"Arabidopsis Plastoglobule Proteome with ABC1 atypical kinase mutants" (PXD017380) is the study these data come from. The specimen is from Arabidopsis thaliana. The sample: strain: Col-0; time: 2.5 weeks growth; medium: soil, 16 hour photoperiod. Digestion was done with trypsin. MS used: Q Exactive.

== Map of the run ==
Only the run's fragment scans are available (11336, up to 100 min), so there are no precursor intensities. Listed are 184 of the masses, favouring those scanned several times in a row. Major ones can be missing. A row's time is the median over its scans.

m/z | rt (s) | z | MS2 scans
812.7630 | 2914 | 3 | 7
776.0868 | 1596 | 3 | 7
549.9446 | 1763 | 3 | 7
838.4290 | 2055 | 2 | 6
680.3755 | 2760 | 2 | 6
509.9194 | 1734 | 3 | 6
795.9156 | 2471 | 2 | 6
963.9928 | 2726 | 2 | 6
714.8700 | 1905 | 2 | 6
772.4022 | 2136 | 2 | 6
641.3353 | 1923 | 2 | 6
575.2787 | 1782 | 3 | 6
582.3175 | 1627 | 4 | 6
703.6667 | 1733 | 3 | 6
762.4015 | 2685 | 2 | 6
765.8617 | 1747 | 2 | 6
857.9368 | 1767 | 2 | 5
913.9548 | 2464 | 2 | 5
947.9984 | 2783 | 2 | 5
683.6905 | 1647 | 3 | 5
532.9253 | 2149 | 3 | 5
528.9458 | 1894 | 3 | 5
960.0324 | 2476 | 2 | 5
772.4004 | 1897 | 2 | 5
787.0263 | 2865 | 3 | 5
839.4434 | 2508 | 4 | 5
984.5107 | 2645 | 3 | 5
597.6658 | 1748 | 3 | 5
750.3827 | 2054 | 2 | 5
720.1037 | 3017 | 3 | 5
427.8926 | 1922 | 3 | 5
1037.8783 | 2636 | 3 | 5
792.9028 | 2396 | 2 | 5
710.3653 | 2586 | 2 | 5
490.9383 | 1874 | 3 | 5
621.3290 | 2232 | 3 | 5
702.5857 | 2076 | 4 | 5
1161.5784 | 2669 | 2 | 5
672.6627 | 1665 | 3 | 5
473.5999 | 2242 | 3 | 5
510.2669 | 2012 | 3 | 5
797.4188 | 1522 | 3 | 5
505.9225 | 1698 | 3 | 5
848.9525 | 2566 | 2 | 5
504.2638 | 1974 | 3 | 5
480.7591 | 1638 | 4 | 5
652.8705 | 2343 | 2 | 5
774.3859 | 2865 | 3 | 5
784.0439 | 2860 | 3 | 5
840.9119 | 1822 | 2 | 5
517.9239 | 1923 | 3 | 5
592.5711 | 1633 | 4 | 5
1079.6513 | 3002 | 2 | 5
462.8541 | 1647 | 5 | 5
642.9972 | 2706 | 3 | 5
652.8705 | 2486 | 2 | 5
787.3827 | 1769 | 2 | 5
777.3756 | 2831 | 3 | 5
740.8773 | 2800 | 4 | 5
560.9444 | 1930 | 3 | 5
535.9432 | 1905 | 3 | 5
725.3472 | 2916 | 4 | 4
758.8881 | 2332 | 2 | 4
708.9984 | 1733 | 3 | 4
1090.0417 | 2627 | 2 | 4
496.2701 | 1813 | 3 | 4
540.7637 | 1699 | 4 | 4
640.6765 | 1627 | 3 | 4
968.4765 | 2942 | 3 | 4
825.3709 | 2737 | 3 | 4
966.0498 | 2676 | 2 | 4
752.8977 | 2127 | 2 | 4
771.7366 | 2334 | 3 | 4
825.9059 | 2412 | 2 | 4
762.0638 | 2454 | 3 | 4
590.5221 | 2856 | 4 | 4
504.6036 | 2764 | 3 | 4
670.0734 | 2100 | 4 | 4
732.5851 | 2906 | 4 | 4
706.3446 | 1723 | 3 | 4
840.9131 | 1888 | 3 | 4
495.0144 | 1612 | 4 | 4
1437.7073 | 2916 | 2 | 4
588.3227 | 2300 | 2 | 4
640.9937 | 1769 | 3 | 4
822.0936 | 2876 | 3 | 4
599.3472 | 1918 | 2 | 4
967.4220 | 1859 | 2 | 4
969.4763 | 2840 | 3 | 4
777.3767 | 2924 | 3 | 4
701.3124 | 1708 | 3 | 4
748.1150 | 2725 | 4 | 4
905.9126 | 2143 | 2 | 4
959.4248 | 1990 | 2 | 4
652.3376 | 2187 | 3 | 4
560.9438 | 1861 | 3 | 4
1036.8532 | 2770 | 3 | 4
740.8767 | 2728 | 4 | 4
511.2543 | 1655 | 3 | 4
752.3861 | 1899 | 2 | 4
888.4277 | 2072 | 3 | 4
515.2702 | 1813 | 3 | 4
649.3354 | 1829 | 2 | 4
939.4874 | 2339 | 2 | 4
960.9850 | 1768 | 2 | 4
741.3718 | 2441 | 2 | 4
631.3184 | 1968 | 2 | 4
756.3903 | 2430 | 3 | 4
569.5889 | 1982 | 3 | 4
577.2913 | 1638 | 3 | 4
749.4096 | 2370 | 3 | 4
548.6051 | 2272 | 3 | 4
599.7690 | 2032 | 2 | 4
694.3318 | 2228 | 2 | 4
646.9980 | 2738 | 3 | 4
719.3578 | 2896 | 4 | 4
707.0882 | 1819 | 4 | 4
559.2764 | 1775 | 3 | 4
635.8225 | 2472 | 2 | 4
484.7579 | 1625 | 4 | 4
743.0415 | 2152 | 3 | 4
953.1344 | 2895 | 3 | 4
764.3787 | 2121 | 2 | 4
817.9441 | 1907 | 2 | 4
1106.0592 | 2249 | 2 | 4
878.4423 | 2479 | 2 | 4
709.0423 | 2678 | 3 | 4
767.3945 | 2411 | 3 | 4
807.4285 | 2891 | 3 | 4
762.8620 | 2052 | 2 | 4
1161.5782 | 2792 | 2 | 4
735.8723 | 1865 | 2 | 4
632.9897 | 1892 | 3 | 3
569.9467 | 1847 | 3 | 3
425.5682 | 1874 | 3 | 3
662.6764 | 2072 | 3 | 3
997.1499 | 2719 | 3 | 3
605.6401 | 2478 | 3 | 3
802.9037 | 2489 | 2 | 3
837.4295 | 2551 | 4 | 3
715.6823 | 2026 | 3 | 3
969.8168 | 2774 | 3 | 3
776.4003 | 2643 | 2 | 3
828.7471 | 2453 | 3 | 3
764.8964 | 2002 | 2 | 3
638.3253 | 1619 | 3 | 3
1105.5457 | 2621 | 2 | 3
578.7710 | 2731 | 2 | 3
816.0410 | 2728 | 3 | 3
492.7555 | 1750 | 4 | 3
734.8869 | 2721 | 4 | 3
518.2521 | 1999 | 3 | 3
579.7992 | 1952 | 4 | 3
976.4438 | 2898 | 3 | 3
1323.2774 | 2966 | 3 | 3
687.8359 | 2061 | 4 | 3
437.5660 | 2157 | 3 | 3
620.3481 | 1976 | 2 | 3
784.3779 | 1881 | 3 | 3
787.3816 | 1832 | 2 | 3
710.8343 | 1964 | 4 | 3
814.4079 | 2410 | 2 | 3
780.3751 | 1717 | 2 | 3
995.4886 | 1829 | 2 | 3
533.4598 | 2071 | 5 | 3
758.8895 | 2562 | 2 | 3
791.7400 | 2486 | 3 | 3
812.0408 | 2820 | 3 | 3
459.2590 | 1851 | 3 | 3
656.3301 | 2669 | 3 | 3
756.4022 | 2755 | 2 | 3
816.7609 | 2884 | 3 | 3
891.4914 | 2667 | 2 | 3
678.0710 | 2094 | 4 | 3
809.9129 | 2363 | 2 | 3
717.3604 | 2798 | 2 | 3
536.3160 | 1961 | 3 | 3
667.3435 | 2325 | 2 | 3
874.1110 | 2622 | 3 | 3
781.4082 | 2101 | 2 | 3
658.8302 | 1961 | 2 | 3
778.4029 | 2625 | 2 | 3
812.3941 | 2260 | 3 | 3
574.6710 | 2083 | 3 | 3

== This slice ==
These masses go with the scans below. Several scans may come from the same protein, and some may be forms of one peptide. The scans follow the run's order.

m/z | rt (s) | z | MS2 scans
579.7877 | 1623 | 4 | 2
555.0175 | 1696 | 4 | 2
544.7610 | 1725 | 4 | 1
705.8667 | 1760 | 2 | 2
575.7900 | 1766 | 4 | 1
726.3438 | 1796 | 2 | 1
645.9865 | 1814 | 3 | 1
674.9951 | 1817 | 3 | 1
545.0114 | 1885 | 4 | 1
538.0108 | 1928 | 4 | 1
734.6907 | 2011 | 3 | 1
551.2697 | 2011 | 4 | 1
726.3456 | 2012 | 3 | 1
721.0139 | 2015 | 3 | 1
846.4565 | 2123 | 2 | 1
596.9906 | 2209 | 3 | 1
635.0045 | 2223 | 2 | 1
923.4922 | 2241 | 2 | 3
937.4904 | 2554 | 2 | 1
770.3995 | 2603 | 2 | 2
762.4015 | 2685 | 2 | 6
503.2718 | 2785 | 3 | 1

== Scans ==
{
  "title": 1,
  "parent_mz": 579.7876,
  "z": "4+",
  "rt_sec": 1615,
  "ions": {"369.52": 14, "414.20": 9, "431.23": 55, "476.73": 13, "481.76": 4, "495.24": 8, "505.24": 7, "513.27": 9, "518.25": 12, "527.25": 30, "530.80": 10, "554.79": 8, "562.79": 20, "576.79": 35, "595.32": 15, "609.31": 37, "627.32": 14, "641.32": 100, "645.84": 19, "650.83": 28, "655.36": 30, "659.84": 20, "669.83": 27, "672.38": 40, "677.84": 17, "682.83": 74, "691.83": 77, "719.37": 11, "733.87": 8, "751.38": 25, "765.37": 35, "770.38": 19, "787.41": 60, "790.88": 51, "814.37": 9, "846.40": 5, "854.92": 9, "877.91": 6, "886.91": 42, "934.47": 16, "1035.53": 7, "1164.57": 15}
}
Fragment matches: 431.23 [y3] | 476.73 [b9++] | 518.25 [b10-H2O++] | 527.25 [b10++] | 576.79 [b11++] | 641.32 [b12++] | 672.38 [y5] | 682.83 [b13-H2O++] | 691.83 [b13++] | 765.37 [b14++] | 770.38 [y6-NH3] | 787.41 [y6] | 814.37 [b15-NH3++] | 877.91 [b16-H2O++] | 886.91 [b16++] | 934.47 [y7] | 1035.53 [y8] | 1164.57 [y9]
Match: RHSGRPGGM[Oxidation]TVETFDQLQQR
Confidence in the match: fairly high, 90%
Protein: Large ribosomal subunit protein uL13c (RPL13, Q9SYL9)

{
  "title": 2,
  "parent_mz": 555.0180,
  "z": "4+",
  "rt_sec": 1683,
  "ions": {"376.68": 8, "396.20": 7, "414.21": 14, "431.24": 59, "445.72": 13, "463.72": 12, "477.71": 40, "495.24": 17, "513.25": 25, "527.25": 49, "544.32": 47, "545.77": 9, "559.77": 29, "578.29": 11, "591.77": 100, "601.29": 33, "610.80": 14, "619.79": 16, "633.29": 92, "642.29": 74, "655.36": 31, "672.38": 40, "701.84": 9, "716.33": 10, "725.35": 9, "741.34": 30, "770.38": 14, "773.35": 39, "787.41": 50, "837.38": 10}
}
Fragment matches: 414.21 [y3-NH3] | 431.24 [y3] | 477.71 [b9++] | 495.24 [b4] | 527.25 [b10++] | 544.32 [y4] | 591.77 [b11++] | 633.29 [b12-H2O++] | 642.29 [b12++] | 655.36 [y5-NH3] | 672.38 [y5] | 770.38 [y6-NH3] | 773.35 [b14++] | 787.41 [y6] | 837.38 [b15++]
Match: H[Carbamidomethyl]SGRPGGM[Oxidation]TVETFDQLQQR
Confidence in the match: low, 40%
Next best: [Carbamidomethyl]-HSGRP[Oxidation]GGMTVETFDQLQQR (very low, 20%); [Carbamidomethyl]-HSGRPGGM[Oxidation]TVETFDQLQQR (very low, 15%)
Protein: Large ribosomal subunit protein uL13c (RPL13, Q9SYL9), if the peptide is right

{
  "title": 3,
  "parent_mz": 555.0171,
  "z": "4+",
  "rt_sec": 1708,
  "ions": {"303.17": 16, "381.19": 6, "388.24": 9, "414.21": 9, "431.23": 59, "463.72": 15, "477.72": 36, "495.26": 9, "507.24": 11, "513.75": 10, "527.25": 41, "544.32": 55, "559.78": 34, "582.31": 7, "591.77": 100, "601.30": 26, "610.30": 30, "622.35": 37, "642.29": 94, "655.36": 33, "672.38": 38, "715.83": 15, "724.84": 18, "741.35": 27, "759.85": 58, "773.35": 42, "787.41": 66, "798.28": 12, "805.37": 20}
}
Fragment matches: 414.21 [y3-NH3] | 477.72 [b9++] | 527.25 [b10++] | 544.32 [y4] | 591.77 [b11++] | 642.29 [b12++] | 655.36 [y5-NH3] | 672.38 [y5] | 715.83 [b13++] | 773.35 [b14++] | 787.41 [y6]
Match: H[Carbamidomethyl]SGRPGGM[Oxidation]TVETFDQLQQR
Confidence in the match: very low, 30%
Protein: Large ribosomal subunit protein uL13c (RPL13, Q9SYL9), if the peptide is right

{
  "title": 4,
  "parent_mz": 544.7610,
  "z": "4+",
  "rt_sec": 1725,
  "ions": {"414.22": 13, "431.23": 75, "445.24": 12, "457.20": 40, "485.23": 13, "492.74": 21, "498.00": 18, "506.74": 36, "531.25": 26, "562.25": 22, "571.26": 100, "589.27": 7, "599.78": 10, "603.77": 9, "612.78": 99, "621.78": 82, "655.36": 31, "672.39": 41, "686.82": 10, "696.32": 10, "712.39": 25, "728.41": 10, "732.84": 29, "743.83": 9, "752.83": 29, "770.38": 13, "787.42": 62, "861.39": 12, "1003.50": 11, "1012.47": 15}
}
Fragment matches: 414.22 [y3-NH3] | 431.23 [y3] | 457.20 [b9++] | 506.74 [b10++] | 562.25 [b11-H2O++] | 571.26 [b11++] | 612.78 [b12-H2O++] | 621.78 [b12++] | 655.36 [y5-NH3] | 672.39 [y5] | 743.83 [b14-H2O++] | 752.83 [b14++] | 770.38 [y6-NH3] | 787.42 [y6] | 861.39 [y15-NH3++] | 1012.47 [b10]
Match: HSGRPGGM[Dioxidation]TVETFDQLQQR
Confidence in the match: very low, 35%
Protein: Large ribosomal subunit protein uL13c (RPL13, Q9SYL9), if the peptide is right

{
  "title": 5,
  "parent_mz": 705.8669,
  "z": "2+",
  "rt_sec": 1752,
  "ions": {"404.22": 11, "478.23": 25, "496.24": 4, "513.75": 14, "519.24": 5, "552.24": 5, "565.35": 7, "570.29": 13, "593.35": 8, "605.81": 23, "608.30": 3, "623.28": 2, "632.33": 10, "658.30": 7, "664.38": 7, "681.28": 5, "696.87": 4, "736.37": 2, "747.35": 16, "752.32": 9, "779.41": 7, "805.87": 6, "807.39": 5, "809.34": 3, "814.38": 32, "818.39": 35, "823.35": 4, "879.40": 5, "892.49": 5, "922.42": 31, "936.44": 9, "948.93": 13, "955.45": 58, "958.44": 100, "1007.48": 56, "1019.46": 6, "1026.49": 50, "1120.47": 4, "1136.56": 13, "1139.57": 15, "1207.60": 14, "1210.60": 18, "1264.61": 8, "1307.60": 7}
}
Fragment matches: 478.23 [y9++] | 513.75 [y10++] | 519.24 [y5] | 570.29 [y11++] | 593.35 [b6] | 605.81 [y12++] | 632.33 [y6] | 664.38 [b7] | 696.87 [p-H2O++] | 747.35 [y7] | 779.41 [b8] | 818.39 [y8] | 892.49 [b9] | 955.45 [y9] | 1026.49 [y10] | 1136.56 [b11] | 1139.57 [y11] | 1207.60 [b12] | 1210.60 [y12] | 1264.61 [b13]
Match: SLALAHADIDEAGK
Confidence in the match: high, 99%
Protein: Cytochrome b6-f complex iron-sulfur subunit, chloroplastic (petC, Q9ZR03)

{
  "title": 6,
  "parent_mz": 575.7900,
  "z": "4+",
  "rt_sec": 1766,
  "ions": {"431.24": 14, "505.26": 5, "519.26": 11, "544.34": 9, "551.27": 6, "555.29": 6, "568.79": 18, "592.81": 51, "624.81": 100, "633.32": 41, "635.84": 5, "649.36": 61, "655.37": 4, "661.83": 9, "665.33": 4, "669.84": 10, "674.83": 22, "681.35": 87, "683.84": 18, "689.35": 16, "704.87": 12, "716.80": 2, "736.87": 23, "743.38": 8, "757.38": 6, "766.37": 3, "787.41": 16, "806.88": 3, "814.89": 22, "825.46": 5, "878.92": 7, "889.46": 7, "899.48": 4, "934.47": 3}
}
Relative to scan 1, the neutral mass is about 15.99 Da lighter. Shared peaks include scan 1's y3, y6 and y7. Moved by the same mass, divided by the ion's charge: that scan's b10++ to 519.26, b11++ to 568.79, b12++ to 633.32, b13++ to 683.84, b14++ to 757.38.
Fragment matches: 431.24 [y3] | 519.26 [b10++] | 568.79 [b11++] | 624.81 [b12-NH3++] | 633.32 [b12++] | 655.37 [y5-NH3] | 674.83 [b13-H2O++] | 683.84 [b13++] | 757.38 [b14++] | 787.41 [y6] | 814.89 [b15++] | 878.92 [b16++] | 934.47 [y7]
Match: RHSGRPGGMTVETFDQLQQR
Confidence in the match: fairly high, 90%
Protein: Large ribosomal subunit protein uL13c (RPL13, Q9SYL9)

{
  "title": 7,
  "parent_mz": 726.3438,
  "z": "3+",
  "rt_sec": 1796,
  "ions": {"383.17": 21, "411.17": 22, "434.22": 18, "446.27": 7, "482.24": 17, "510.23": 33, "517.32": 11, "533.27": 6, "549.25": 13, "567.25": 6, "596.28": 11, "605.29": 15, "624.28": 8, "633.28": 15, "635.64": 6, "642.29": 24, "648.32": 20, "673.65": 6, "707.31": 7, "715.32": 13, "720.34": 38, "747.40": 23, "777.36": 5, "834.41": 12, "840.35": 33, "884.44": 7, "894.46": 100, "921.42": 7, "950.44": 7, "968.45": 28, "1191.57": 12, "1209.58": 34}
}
Fragment matches: 383.17 [a4] | 411.17 [b4] | 434.22 [y4] | 482.24 [a5] | 510.23 [b5] | 549.25 [y5] | 596.28 [y10-H2O++] | 605.29 [y10++] | 624.28 [b6] | 633.28 [b11-H2O++] | 642.29 [b11++] | 648.32 [y6] | 673.65 [y17+++] | 707.31 [b7-H2O] | 720.34 [p-H2O+++] | 747.40 [y7] | 834.41 [y14++] | 840.35 [b8] | 894.46 [y8] | 950.44 [b9-H2O] | 968.45 [b9] | 1191.57 [y10-H2O] | 1209.58 [y10]
Match: ASDHVNTDKPW[Dioxidation]FVVDATDK
Confidence in the match: fairly high, 90%
Protein: Large ribosomal subunit protein uL13c (RPL13, Q9SYL9)

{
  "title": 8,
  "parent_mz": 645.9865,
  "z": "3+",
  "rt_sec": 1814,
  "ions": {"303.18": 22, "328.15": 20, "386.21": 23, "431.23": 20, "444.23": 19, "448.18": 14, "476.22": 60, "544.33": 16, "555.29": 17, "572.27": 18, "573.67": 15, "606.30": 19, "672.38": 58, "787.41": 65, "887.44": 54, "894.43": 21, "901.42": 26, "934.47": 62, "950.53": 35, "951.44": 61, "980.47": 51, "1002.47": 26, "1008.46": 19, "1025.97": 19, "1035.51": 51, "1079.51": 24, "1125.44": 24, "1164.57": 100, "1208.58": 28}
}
Relative to scan 1, the neutral mass is about 380.18 Da lighter. Recurring here: scan 1's y3, y5, y6, y7, y8 and y9.
Fragment matches: 303.18 [y2] | 328.15 [b7-H2O++] | 431.23 [y3] | 544.33 [y4] | 572.27 [b6] | 672.38 [y5] | 787.41 [y6] | 901.42 [b9] | 934.47 [y7] | 1002.47 [b10] | 1035.51 [y8] | 1164.57 [y9]
Match: GRP[Oxidation]GGMTVETFDQLQQR
Confidence in the match: medium, 65%
Next best: GRPGGM[Oxidation]TVETFDQLQQR (very low, 35%)
Protein: Large ribosomal subunit protein uL13c (RPL13, Q9SYL9)

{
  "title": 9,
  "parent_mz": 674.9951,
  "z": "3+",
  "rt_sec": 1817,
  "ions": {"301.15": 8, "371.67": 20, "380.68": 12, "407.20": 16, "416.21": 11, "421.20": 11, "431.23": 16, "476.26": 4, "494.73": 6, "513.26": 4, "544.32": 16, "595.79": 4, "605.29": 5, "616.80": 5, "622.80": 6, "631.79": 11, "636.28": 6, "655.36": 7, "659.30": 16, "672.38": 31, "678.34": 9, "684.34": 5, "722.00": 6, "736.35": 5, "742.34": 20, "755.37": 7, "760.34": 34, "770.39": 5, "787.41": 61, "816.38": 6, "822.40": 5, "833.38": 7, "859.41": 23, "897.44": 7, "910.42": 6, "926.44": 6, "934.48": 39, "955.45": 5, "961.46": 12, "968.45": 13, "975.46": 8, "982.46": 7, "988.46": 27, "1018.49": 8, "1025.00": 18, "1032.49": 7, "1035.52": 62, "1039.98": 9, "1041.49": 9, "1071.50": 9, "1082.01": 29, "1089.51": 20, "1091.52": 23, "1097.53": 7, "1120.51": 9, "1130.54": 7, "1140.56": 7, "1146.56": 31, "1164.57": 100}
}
Compared with scan 1, this peptide measures about 293.16 Da lighter. Recurring here: that scan's y3, y5, y6, y7, y8 and y9. Moved by the same mass, divided by the ion's charge: that scan's b10++ to 380.68 (b8++ here), b12++ to 494.73 (b10++ here).
Fragment matches: 371.67 [b8-H2O++] | 380.68 [b8++] | 421.20 [b9-H2O++] | 431.23 [y3] | 494.73 [b10++] | 544.32 [y4] | 655.36 [y5-NH3] | 659.30 [b7] | 672.38 [y5] | 742.34 [b8-H2O] | 760.34 [b8] | 770.39 [y6-NH3] | 787.41 [y6] | 859.41 [b9] | 934.48 [y7] | 968.45 [y17++] | 988.46 [b10] | 1018.49 [y8-NH3] | 1035.52 [y8] | 1071.50 [b11-H2O] | 1089.51 [b11] | 1146.56 [y9-H2O] | 1164.57 [y9]
Match: SGRP[Oxidation]GGMTVETFDQLQQR
Confidence in the match: medium, 70%
Next best: SGRPGGM[Oxidation]TVETFDQLQQR (very low, 30%)
Protein: Large ribosomal subunit protein uL13c (RPL13, Q9SYL9)

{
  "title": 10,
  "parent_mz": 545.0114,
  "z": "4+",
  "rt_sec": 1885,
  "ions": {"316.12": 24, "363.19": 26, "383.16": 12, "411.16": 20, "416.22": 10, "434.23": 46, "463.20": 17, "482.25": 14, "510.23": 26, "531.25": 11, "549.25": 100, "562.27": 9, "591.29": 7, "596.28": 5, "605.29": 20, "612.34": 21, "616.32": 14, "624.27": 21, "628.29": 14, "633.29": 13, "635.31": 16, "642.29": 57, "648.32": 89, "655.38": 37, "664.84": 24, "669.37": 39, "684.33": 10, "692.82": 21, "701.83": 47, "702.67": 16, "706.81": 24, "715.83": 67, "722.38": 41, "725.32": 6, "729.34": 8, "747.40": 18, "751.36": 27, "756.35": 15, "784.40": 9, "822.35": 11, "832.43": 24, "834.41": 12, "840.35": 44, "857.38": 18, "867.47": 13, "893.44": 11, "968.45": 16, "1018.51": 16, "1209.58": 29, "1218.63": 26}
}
Same neutral mass as scan 7, at another charge. Shared peaks include scan 7's b11++, y4, y5, y6, y7, y10, y10++ and y14++.
Fragment matches: 363.19 [y3] | 411.16 [b4] | 416.22 [y4-H2O] | 434.23 [y4] | 463.20 [int PW[Dioxidation]F] | 510.23 [b5] | 531.25 [y5-H2O] | 549.25 [y5] | 591.29 [int KPW[Dioxidation]F] | 596.28 [y10-H2O++] | 605.29 [y10++] | 624.27 [b6] | 633.29 [b11-H2O++] | 635.31 [y16+++] | 642.29 [b11++] | 648.32 [y6] | 702.67 [y18+++] | 706.81 [b12-H2O++] | 715.83 [b12++] | 725.32 [b7] | 747.40 [y7] | 756.35 [b13-H2O++] | 822.35 [b8-H2O] | 834.41 [y14++] | 840.35 [b8] | 968.45 [b9] | 1209.58 [y10]
Match: ASDHVNTDKPW[Dioxidation]FVVDATDK
Confidence in the match: fairly high, 90%
Protein: Large ribosomal subunit protein uL13c (RPL13, Q9SYL9)

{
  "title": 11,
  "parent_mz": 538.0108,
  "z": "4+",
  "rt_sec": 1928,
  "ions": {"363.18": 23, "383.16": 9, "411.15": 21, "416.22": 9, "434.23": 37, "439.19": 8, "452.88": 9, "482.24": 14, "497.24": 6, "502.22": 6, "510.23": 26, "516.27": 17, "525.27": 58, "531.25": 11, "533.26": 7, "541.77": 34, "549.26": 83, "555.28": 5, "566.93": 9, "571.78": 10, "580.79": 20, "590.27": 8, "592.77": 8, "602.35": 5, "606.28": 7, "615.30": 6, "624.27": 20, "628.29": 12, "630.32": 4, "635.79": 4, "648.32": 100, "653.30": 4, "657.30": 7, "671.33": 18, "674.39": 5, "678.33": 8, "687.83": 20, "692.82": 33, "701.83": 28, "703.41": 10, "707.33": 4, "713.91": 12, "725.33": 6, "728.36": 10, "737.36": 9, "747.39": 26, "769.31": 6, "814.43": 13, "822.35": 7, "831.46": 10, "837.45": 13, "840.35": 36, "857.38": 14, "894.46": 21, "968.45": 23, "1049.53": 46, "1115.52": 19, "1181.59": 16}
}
Compared with scan 7, this peptide measures about 28.00 Da lighter. Recurring here: that scan's b6, b8, b9, y4, y5, y6, y7 and y8. Moved by the same mass, divided by the ion's charge: that scan's b11++ to 628.29, y10 to 1181.59.
Fragment matches: 416.22 [y4-H2O] | 434.23 [y4] | 510.23 [b5] | 533.26 [b10++] | 549.26 [y5] | 624.27 [b6] | 628.29 [b11++] | 630.32 [y6-H2O] | 648.32 [y6] | 692.82 [b12-H2O++] | 701.83 [b12++] | 725.33 [b7] | 747.39 [y7] | 822.35 [b8-H2O] | 840.35 [b8] | 894.46 [y8] | 968.45 [b9] | 1181.59 [y10]
Match: ASDHVNTDKPW[Trp->Kynurenin]FVVDATDK
Confidence in the match: fairly high, 90%
Protein: Large ribosomal subunit protein uL13c (RPL13, Q9SYL9)

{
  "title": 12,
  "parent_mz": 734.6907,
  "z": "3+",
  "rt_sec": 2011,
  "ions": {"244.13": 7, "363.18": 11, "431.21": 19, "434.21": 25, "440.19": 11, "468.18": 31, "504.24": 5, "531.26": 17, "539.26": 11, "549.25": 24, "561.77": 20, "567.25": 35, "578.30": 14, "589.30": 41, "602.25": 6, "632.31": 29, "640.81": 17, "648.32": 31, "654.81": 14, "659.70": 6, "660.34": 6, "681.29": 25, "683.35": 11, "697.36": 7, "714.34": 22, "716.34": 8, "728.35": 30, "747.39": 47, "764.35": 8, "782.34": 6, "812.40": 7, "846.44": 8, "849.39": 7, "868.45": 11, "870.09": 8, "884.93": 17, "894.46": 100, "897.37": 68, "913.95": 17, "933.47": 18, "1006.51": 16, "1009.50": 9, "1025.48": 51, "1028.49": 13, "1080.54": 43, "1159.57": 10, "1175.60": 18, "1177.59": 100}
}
Relative to scan 10, this peptide measures about 25.03 Da heavier. Shared peaks include scan 10's y3, y5, y6 and y7. Moved by the same mass, divided by the ion's charge: that scan's b11++ to 654.81, b12++ to 728.35.
Fragment matches: 363.18 [y3] | 440.19 [b8-H2O++] | 468.18 [b4] | 504.24 [b9-H2O++] | 539.26 [a5] | 549.25 [y5] | 561.77 [b10++] | 567.25 [b5] | 589.30 [y10++] | 648.32 [y6] | 654.81 [b11++] | 681.29 [b6] | 728.35 [b12++] | 747.39 [y7] | 782.34 [b7] | 884.93 [b15++] | 894.46 [y8] | 897.37 [b8] | 1025.48 [b9] | 1028.49 [b18++] | 1080.54 [y9] | 1159.57 [y10-H2O] | 1177.59 [y10]
Match: ASDH[Carbamidomethyl]VNTDKPWFVVDATDK
Confidence in the match: low, 55%
Next best: [Carbamidomethyl]-ASDHVNTDKPWFVVDATDK (very low, 15%)
Protein: Large ribosomal subunit protein uL13c (RPL13, Q9SYL9), if the peptide is right

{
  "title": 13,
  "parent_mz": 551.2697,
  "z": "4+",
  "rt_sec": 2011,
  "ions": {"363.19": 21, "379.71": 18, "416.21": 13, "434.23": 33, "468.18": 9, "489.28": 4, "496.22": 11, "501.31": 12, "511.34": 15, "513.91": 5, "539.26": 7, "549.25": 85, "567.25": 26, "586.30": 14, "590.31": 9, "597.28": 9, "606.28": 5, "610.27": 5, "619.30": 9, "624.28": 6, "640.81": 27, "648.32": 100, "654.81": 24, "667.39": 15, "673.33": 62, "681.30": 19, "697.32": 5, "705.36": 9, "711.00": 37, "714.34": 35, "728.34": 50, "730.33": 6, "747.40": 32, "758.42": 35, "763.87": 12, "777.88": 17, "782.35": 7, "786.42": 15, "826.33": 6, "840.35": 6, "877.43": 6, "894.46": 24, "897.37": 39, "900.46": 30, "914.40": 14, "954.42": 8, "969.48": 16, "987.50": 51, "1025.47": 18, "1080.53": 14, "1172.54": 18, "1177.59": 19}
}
Against scan 10, this peptide measures about 25.03 Da heavier. The peaks in common include scan 10's y3, y4, y5, y6 and y7. Moved by the same mass, divided by the ion's charge: that scan's b11++ to 654.81, b12++ to 728.34, y18+++ to 711.00.
Fragment matches: 363.19 [y3] | 416.21 [y4-H2O] | 434.23 [y4] | 468.18 [b4] | 539.26 [a5] | 549.25 [y5] | 567.25 [b5] | 648.32 [y6] | 654.81 [b11++] | 681.30 [b6] | 711.00 [y18+++] | 728.34 [b12++] | 747.40 [y7] | 777.88 [b13++] | 782.35 [b7] | 877.43 [y8-NH3] | 894.46 [y8] | 897.37 [b8] | 1025.47 [b9] | 1080.53 [y9] | 1177.59 [y10]
Match: ASDH[Carbamidomethyl]VNTDKPWFVVDATDK
Confidence in the match: medium, 65%
Next best: [Carbamidomethyl]-ASDHVNTDKPWFVVDATDK (very low, 5%)
Protein: Large ribosomal subunit protein uL13c (RPL13, Q9SYL9), if the peptide is right

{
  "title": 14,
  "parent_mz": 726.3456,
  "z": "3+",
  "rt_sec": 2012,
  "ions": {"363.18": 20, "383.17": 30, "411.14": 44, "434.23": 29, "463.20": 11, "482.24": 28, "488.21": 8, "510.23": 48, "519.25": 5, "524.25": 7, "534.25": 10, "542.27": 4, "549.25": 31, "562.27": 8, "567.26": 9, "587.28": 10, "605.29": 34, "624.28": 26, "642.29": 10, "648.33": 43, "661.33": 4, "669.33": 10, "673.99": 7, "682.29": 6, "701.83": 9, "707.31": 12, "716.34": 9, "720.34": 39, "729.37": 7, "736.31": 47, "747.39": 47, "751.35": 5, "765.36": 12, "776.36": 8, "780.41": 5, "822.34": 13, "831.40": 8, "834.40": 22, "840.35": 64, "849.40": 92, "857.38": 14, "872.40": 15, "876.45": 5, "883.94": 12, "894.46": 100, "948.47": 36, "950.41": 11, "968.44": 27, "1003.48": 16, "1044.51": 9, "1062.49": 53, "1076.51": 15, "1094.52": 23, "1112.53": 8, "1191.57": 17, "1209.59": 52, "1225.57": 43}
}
The same neutral mass as scan 10, in a different charge state, but 2 min later. Shared peaks include that scan's b11++, y4, y5, y6, y7, y10, y10++ and y14++.
Fragment matches: 434.23 [y4] | 463.20 [int PW[Dioxidation]F] | 510.23 [b5] | 524.25 [b10-H2O++] | 549.25 [y5] | 562.27 [int PW[Dioxidation]FV] | 605.29 [y10++] | 624.28 [b6] | 642.29 [b11++] | 648.33 [y6] | 669.33 [y11++] | 707.31 [b7-H2O] | 720.34 [p-H2O+++] | 747.39 [y7] | 765.36 [b13++] | 776.36 [int PW[Dioxidation]FVVD] | 822.34 [b8-H2O] | 834.40 [y14++] | 840.35 [b8] | 872.40 [b15++] | 876.45 [y8-H2O] | 883.94 [y15++] | 894.46 [y8] | 968.44 [b9] | 1094.52 [y9-H2O] | 1112.53 [y9] | 1191.57 [y10-H2O] | 1209.59 [y10]
Match: ASDHVNTDKPW[Dioxidation]FVVDATDK
Confidence in the match: fairly high, 90%
Protein: Large ribosomal subunit protein uL13c (RPL13, Q9SYL9)

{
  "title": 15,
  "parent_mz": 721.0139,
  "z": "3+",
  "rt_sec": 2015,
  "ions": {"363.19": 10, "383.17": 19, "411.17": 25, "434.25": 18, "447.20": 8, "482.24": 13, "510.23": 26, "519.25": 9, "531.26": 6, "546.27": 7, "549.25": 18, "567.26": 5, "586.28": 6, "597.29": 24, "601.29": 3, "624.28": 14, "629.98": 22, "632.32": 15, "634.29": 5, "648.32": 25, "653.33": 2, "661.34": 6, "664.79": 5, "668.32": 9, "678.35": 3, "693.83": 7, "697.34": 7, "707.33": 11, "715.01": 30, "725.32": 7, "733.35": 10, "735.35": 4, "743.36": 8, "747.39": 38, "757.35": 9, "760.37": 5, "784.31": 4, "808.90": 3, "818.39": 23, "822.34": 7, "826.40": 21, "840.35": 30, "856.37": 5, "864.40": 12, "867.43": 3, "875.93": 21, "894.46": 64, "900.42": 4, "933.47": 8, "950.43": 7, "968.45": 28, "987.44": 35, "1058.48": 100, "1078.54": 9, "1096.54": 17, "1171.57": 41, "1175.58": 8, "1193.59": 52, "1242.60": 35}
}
Relative to scan 11, this peptide measures about 12.01 Da heavier. Recurring here: that scan's b6, b7, b8, b9, y5, y6, y7 and y8. Moved by the same mass, divided by the ion's charge: that scan's b11++ to 634.29, y10 to 1193.59.
Fragment matches: 363.19 [y3] | 411.17 [b4] | 482.24 [a5] | 510.23 [b5] | 546.27 [int PW[Oxidation]FV] | 549.25 [y5] | 597.29 [y10++] | 624.28 [b6] | 629.98 [y16+++] | 634.29 [b11++] | 648.32 [y6] | 661.34 [y11++] | 697.34 [y18+++] | 715.01 [p-H2O+++] | 725.32 [b7] | 747.39 [y7] | 757.35 [b13++] | 760.37 [y13-H2O++] | 822.34 [b8-H2O] | 826.40 [y14++] | 840.35 [b8] | 864.40 [b15++] | 867.43 [y15-NH3++] | 875.93 [y15++] | 894.46 [y8] | 950.43 [b17++] | 968.45 [b9] | 1078.54 [y9-H2O] | 1096.54 [y9] | 1175.58 [y10-H2O] | 1193.59 [y10]
Match: ASDHVNTDKPW[Oxidation]FVVDATDK
Confidence in the match: medium, 75%
Protein: Large ribosomal subunit protein uL13c (RPL13, Q9SYL9), if the peptide is right

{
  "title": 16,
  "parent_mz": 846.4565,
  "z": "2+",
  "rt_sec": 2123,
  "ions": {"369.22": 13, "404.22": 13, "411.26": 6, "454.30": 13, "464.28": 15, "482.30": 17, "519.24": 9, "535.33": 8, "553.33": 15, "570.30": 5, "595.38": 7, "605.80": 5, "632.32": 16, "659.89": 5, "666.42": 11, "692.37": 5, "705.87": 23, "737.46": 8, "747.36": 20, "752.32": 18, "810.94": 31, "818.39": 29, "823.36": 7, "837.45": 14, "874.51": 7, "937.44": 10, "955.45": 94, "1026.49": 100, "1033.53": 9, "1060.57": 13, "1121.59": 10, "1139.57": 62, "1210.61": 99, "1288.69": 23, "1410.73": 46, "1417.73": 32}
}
Against scan 5, the neutral mass is about 281.18 Da heavier. Recurring here: scan 5's y7, y8, y9, y10, y11, y11++, y12 and y12++. Moved by the same mass: scan 5's b6 to 874.51 (b9 here), b8 to 1060.57 (b11 here), b11 to 1417.73 (b14 here).
Fragment matches: 404.22 [y4] | 411.26 [int PLSL] | 464.28 [b5-H2O] | 482.30 [b5] | 519.24 [y5] | 535.33 [b6-H2O] | 553.33 [b6] | 570.30 [y11++] | 595.38 [int PLSLAL] | 605.80 [y12++] | 632.32 [y6] | 666.42 [b7] | 705.87 [y14++] | 737.46 [b8] | 747.36 [y7] | 810.94 [y16++] | 818.39 [y8] | 837.45 [p-H2O++] | 874.51 [b9] | 937.44 [y9-H2O] | 955.45 [y9] | 1026.49 [y10] | 1060.57 [b11] | 1139.57 [y11] | 1210.61 [y12] | 1288.69 [b13] | 1410.73 [y14] | 1417.73 [b14]
Match: APLSLALAHADIDEAGK
Confidence in the match: high, 99%
Protein: Cytochrome b6-f complex iron-sulfur subunit, chloroplastic (petC, Q9ZR03)

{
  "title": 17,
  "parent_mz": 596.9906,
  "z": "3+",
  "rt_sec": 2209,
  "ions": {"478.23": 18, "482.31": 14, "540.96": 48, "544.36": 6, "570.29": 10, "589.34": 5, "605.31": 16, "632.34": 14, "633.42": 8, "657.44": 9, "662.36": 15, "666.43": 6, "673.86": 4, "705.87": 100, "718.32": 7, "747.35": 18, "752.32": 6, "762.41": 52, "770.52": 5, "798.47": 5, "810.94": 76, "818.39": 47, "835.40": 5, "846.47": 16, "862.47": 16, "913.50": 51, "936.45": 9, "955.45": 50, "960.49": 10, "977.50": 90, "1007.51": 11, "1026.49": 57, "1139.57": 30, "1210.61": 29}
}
Relative to scan 16, the neutral mass is about 97.05 Da heavier. Shared peaks include that scan's y8, y9, y10, y11, y11++, y12, y14++ and y16++.
Fragment matches: 478.23 [y9++] | 570.29 [y11++] | 662.36 [y13++] | 705.87 [y14++] | 747.35 [y7] | 762.41 [y15++] | 810.94 [y16++] | 818.39 [y8] | 846.47 [y17++] | 955.45 [y9] | 1026.49 [y10] | 1139.57 [y11] | 1210.61 [y12]
Match: PAPLSLALAHADIDEAGK
Confidence in the match: high, 99%
Protein: Cytochrome b6-f complex iron-sulfur subunit, chloroplastic (petC, Q9ZR03)

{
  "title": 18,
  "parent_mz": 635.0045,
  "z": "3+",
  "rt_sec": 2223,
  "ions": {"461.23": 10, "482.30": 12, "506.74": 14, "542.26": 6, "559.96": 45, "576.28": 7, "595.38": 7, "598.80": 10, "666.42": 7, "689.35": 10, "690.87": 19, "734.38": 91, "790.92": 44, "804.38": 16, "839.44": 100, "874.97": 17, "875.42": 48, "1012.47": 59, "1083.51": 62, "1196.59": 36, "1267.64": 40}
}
Fragment matches: 461.23 [y4] | 482.30 [int PLSLA] | 506.74 [y9++] | 542.26 [y10++] | 559.96 [y16+++] | 595.38 [int PLSLAL] | 598.80 [y11++] | 689.35 [y6] | 690.87 [y13++] | 734.38 [y14++] | 790.92 [y15++] | 804.38 [y7] | 839.44 [y16++] | 874.97 [y17++] | 875.42 [y8] | 1012.47 [y9] | 1083.51 [y10] | 1196.59 [y11] | 1267.64 [y12]
Match: GPAPLSLALAHADIDE[Carbamidomethyl]AGK
Confidence in the match: low, 45%
Next best: GPAPLSLALAHADIDEAGK[Carbamidomethyl] (very low, 20%)
Protein: Cytochrome b6-f complex iron-sulfur subunit, chloroplastic (petC, Q9ZR03), if the peptide is right

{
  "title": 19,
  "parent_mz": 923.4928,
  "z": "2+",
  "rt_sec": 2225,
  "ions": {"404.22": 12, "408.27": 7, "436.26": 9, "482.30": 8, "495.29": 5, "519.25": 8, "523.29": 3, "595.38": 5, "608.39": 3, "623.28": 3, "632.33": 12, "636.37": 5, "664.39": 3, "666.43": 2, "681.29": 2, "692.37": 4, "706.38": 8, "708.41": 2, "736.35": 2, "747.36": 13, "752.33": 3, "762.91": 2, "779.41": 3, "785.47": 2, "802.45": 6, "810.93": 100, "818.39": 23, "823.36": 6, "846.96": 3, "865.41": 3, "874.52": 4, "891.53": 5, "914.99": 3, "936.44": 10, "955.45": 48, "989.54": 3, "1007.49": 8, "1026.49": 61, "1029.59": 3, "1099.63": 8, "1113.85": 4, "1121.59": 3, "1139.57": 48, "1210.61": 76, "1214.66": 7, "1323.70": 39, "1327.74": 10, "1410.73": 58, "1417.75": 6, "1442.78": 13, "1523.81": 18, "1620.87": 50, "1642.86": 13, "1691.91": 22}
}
Against scan 17, the neutral mass is about 57.02 Da heavier. Shared peaks include scan 17's y7, y8, y9, y10, y11, y12 and y16++.
Fragment matches: 404.22 [y4] | 436.26 [b5] | 482.30 [int PLSLA] | 519.25 [y5] | 523.29 [b6] | 632.33 [y6] | 636.37 [b7] | 664.39 [b14++] | 747.36 [y7] | 810.93 [y16++] | 818.39 [y8] | 891.53 [b10] | 914.99 [p-NH3++] | 955.45 [y9] | 1026.49 [y10] | 1099.63 [b12] | 1139.57 [y11] | 1210.61 [y12] | 1214.66 [b13] | 1323.70 [y13] | 1327.74 [b14] | 1410.73 [y14] | 1442.78 [b15] | 1523.81 [y15] | 1620.87 [y16] | 1642.86 [b17] | 1691.91 [y17]
Match: GPAPLSLALAHADIDEAGK
Confidence in the match: high, 99%
Protein: Cytochrome b6-f complex iron-sulfur subunit, chloroplastic (petC, Q9ZR03)

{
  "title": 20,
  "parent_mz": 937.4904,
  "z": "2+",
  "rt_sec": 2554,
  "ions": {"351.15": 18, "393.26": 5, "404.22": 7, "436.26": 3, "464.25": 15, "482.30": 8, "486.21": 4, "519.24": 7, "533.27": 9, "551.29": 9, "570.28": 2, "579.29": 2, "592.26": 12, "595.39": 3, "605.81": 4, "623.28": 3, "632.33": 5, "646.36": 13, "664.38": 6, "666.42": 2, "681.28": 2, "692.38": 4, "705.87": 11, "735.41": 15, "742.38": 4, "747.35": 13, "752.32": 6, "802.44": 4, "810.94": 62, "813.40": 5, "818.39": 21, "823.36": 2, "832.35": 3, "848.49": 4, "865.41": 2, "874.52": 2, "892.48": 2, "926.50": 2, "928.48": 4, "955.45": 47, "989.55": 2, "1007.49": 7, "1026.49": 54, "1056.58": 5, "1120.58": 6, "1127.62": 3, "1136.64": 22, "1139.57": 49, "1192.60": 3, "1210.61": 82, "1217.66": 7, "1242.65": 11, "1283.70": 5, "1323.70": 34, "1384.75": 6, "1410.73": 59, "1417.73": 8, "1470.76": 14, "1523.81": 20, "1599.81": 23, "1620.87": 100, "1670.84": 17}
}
Relative to scan 19, this peptide measures about 28.00 Da heavier. Recurring here: scan 19's y10, y11, y12, y13, y14, y15, y16 and y16++. Shifted by that mass: scan 19's b5 to 464.25, b6 to 551.29, b7 to 664.38, b12 to 1127.62, b13 to 1242.65.
Fragment matches: 404.22 [y4] | 436.26 [a5] | 464.25 [b5] | 482.30 [int PLSLA] | 519.24 [y5] | 533.27 [b6-H2O] | 551.29 [b6] | 595.39 [int PLSLAL] | 605.81 [y12++] | 632.33 [y6] | 646.36 [b7-H2O] | 664.38 [b7] | 705.87 [y14++] | 735.41 [b8] | 747.35 [y7] | 810.94 [y16++] | 818.39 [y8] | 848.49 [b9] | 928.48 [p-H2O++] | 955.45 [y9] | 1026.49 [y10] | 1056.58 [b11] | 1127.62 [b12] | 1139.57 [y11] | 1192.60 [y12-H2O] | 1210.61 [y12] | 1242.65 [b13] | 1323.70 [y13] | 1410.73 [y14] | 1470.76 [b15] | 1523.81 [y15] | 1599.81 [b16] | 1620.87 [y16] | 1670.84 [b17]
Match: [Formyl]-GPAPLSLALAHADIDEAGK
Confidence in the match: medium, 75%
Protein: Cytochrome b6-f complex iron-sulfur subunit, chloroplastic (petC, Q9ZR03), if the peptide is right

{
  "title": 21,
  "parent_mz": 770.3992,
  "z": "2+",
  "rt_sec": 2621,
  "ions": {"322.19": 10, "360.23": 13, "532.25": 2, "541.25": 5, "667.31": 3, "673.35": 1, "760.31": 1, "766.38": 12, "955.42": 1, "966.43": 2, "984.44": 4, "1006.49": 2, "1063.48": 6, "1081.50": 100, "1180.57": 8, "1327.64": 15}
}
Fragment matches: 322.19 [y2] | 360.23 [b3] | 532.25 [y8-H2O++] | 541.25 [y8++] | 667.31 [y5] | 760.31 [int PW[Dioxidation]VETD] | 766.38 [y6] | 966.43 [y7-H2O] | 984.44 [y7] | 1063.48 [y8-H2O] | 1081.50 [y8] | 1180.57 [y9] | 1327.64 [y10]
Match: VLFVPW[Dioxidation]VETDFR
Confidence in the match: fairly high, 90%
Protein: Cytochrome b6-f complex iron-sulfur subunit, chloroplastic (petC, Q9ZR03)

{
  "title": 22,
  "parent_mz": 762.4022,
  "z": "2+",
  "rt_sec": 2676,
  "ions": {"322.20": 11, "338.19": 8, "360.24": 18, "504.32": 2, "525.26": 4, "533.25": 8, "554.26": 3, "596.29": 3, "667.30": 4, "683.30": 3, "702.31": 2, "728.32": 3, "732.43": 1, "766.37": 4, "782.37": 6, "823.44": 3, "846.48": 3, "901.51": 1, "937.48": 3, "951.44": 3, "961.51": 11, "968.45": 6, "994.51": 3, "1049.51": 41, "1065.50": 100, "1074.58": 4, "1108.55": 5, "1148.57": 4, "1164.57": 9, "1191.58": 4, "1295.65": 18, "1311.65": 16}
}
Fragment matches: nothing assigned
Match: no peptide assigned

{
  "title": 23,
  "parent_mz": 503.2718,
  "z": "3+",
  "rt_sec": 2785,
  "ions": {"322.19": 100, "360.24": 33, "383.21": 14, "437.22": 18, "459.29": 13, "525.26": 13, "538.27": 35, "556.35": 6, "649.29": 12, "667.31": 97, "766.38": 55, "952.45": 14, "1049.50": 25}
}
Compared with scan 21, this peptide measures about 31.99 Da lighter. Shared peaks include that scan's b3, y2, y5 and y6. Shifted by that mass, divided by the ion's charge: scan 21's y7 to 952.45, y8 to 1049.50, y8++ to 525.26.
Fragment matches: 322.19 [y2] | 360.24 [b3] | 437.22 [y3] | 459.29 [b4] | 525.26 [y8++] | 538.27 [y4] | 556.35 [b5] | 649.29 [y5-H2O] | 667.31 [y5] | 766.38 [y6] | 952.45 [y7] | 1049.50 [y8]
Match: VLFVPWVETDFR
Confidence in the match: high, 99%
Protein: Cytochrome b6-f complex iron-sulfur subunit, chloroplastic (petC, Q9ZR03)

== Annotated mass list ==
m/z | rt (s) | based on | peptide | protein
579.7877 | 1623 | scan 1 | RHSGRPGGM[Oxidation]TVETFDQLQQR | RPL13
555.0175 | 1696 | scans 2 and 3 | H[Carbamidomethyl]SGRPGGM[Oxidation]TVETFDQLQQR (only a guess) | RPL13, if the peptide is right
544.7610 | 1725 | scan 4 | HSGRPGGM[Dioxidation]TVETFDQLQQR (only a guess) | RPL13, if the peptide is right
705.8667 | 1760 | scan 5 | SLALAHADIDEAGK | petC
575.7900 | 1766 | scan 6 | RHSGRPGGMTVETFDQLQQR | RPL13
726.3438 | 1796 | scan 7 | ASDHVNTDKPW[Dioxidation]FVVDATDK | RPL13
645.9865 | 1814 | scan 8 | GRP[Oxidation]GGMTVETFDQLQQR (site uncertain) | RPL13
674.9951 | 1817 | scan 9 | SGRP[Oxidation]GGMTVETFDQLQQR (site uncertain) | RPL13
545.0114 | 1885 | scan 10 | ASDHVNTDKPW[Dioxidation]FVVDATDK | RPL13
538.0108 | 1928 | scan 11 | ASDHVNTDKPW[Trp->Kynurenin]FVVDATDK | RPL13
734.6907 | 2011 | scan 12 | ASDH[Carbamidomethyl]VNTDKPWFVVDATDK (uncertain) | RPL13, if the peptide is right
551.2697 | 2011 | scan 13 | ASDH[Carbamidomethyl]VNTDKPWFVVDATDK (uncertain) | RPL13, if the peptide is right
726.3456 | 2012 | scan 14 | ASDHVNTDKPW[Dioxidation]FVVDATDK | RPL13
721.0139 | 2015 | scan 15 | ASDHVNTDKPW[Oxidation]FVVDATDK (uncertain) | RPL13, if the peptide is right
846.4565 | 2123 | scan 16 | APLSLALAHADIDEAGK | petC
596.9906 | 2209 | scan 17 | PAPLSLALAHADIDEAGK | petC
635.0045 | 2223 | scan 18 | GPAPLSLALAHADIDE[Carbamidomethyl]AGK (only a guess) | petC, if the peptide is right
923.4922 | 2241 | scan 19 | GPAPLSLALAHADIDEAGK | petC
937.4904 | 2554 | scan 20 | [Formyl]-GPAPLSLALAHADIDEAGK (uncertain) | petC, if the peptide is right
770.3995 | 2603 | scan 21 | VLFVPW[Dioxidation]VETDFR | petC
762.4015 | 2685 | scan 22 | no label | -
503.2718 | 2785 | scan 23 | VLFVPWVETDFR | petC

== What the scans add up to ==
- Scans 1, 6, 7, 8, 9, 10, 11 and 14: 4 peptides of Large ribosomal subunit protein uL13c (RPL13, Q9SYL9). These scans cover residues 95-113 and 166-185 of its 241 residues. Scans 2, 3, 4, 12, 13 and 15 may belong here too.
- Scans 5, 16, 17, 19, 21 and 23: 5 peptides of Cytochrome b6-f complex iron-sulfur subunit, chloroplastic (petC, Q9ZR03). These scans cover residues 191-221 of its 229 residues. Scans 18 and 20 may belong here too.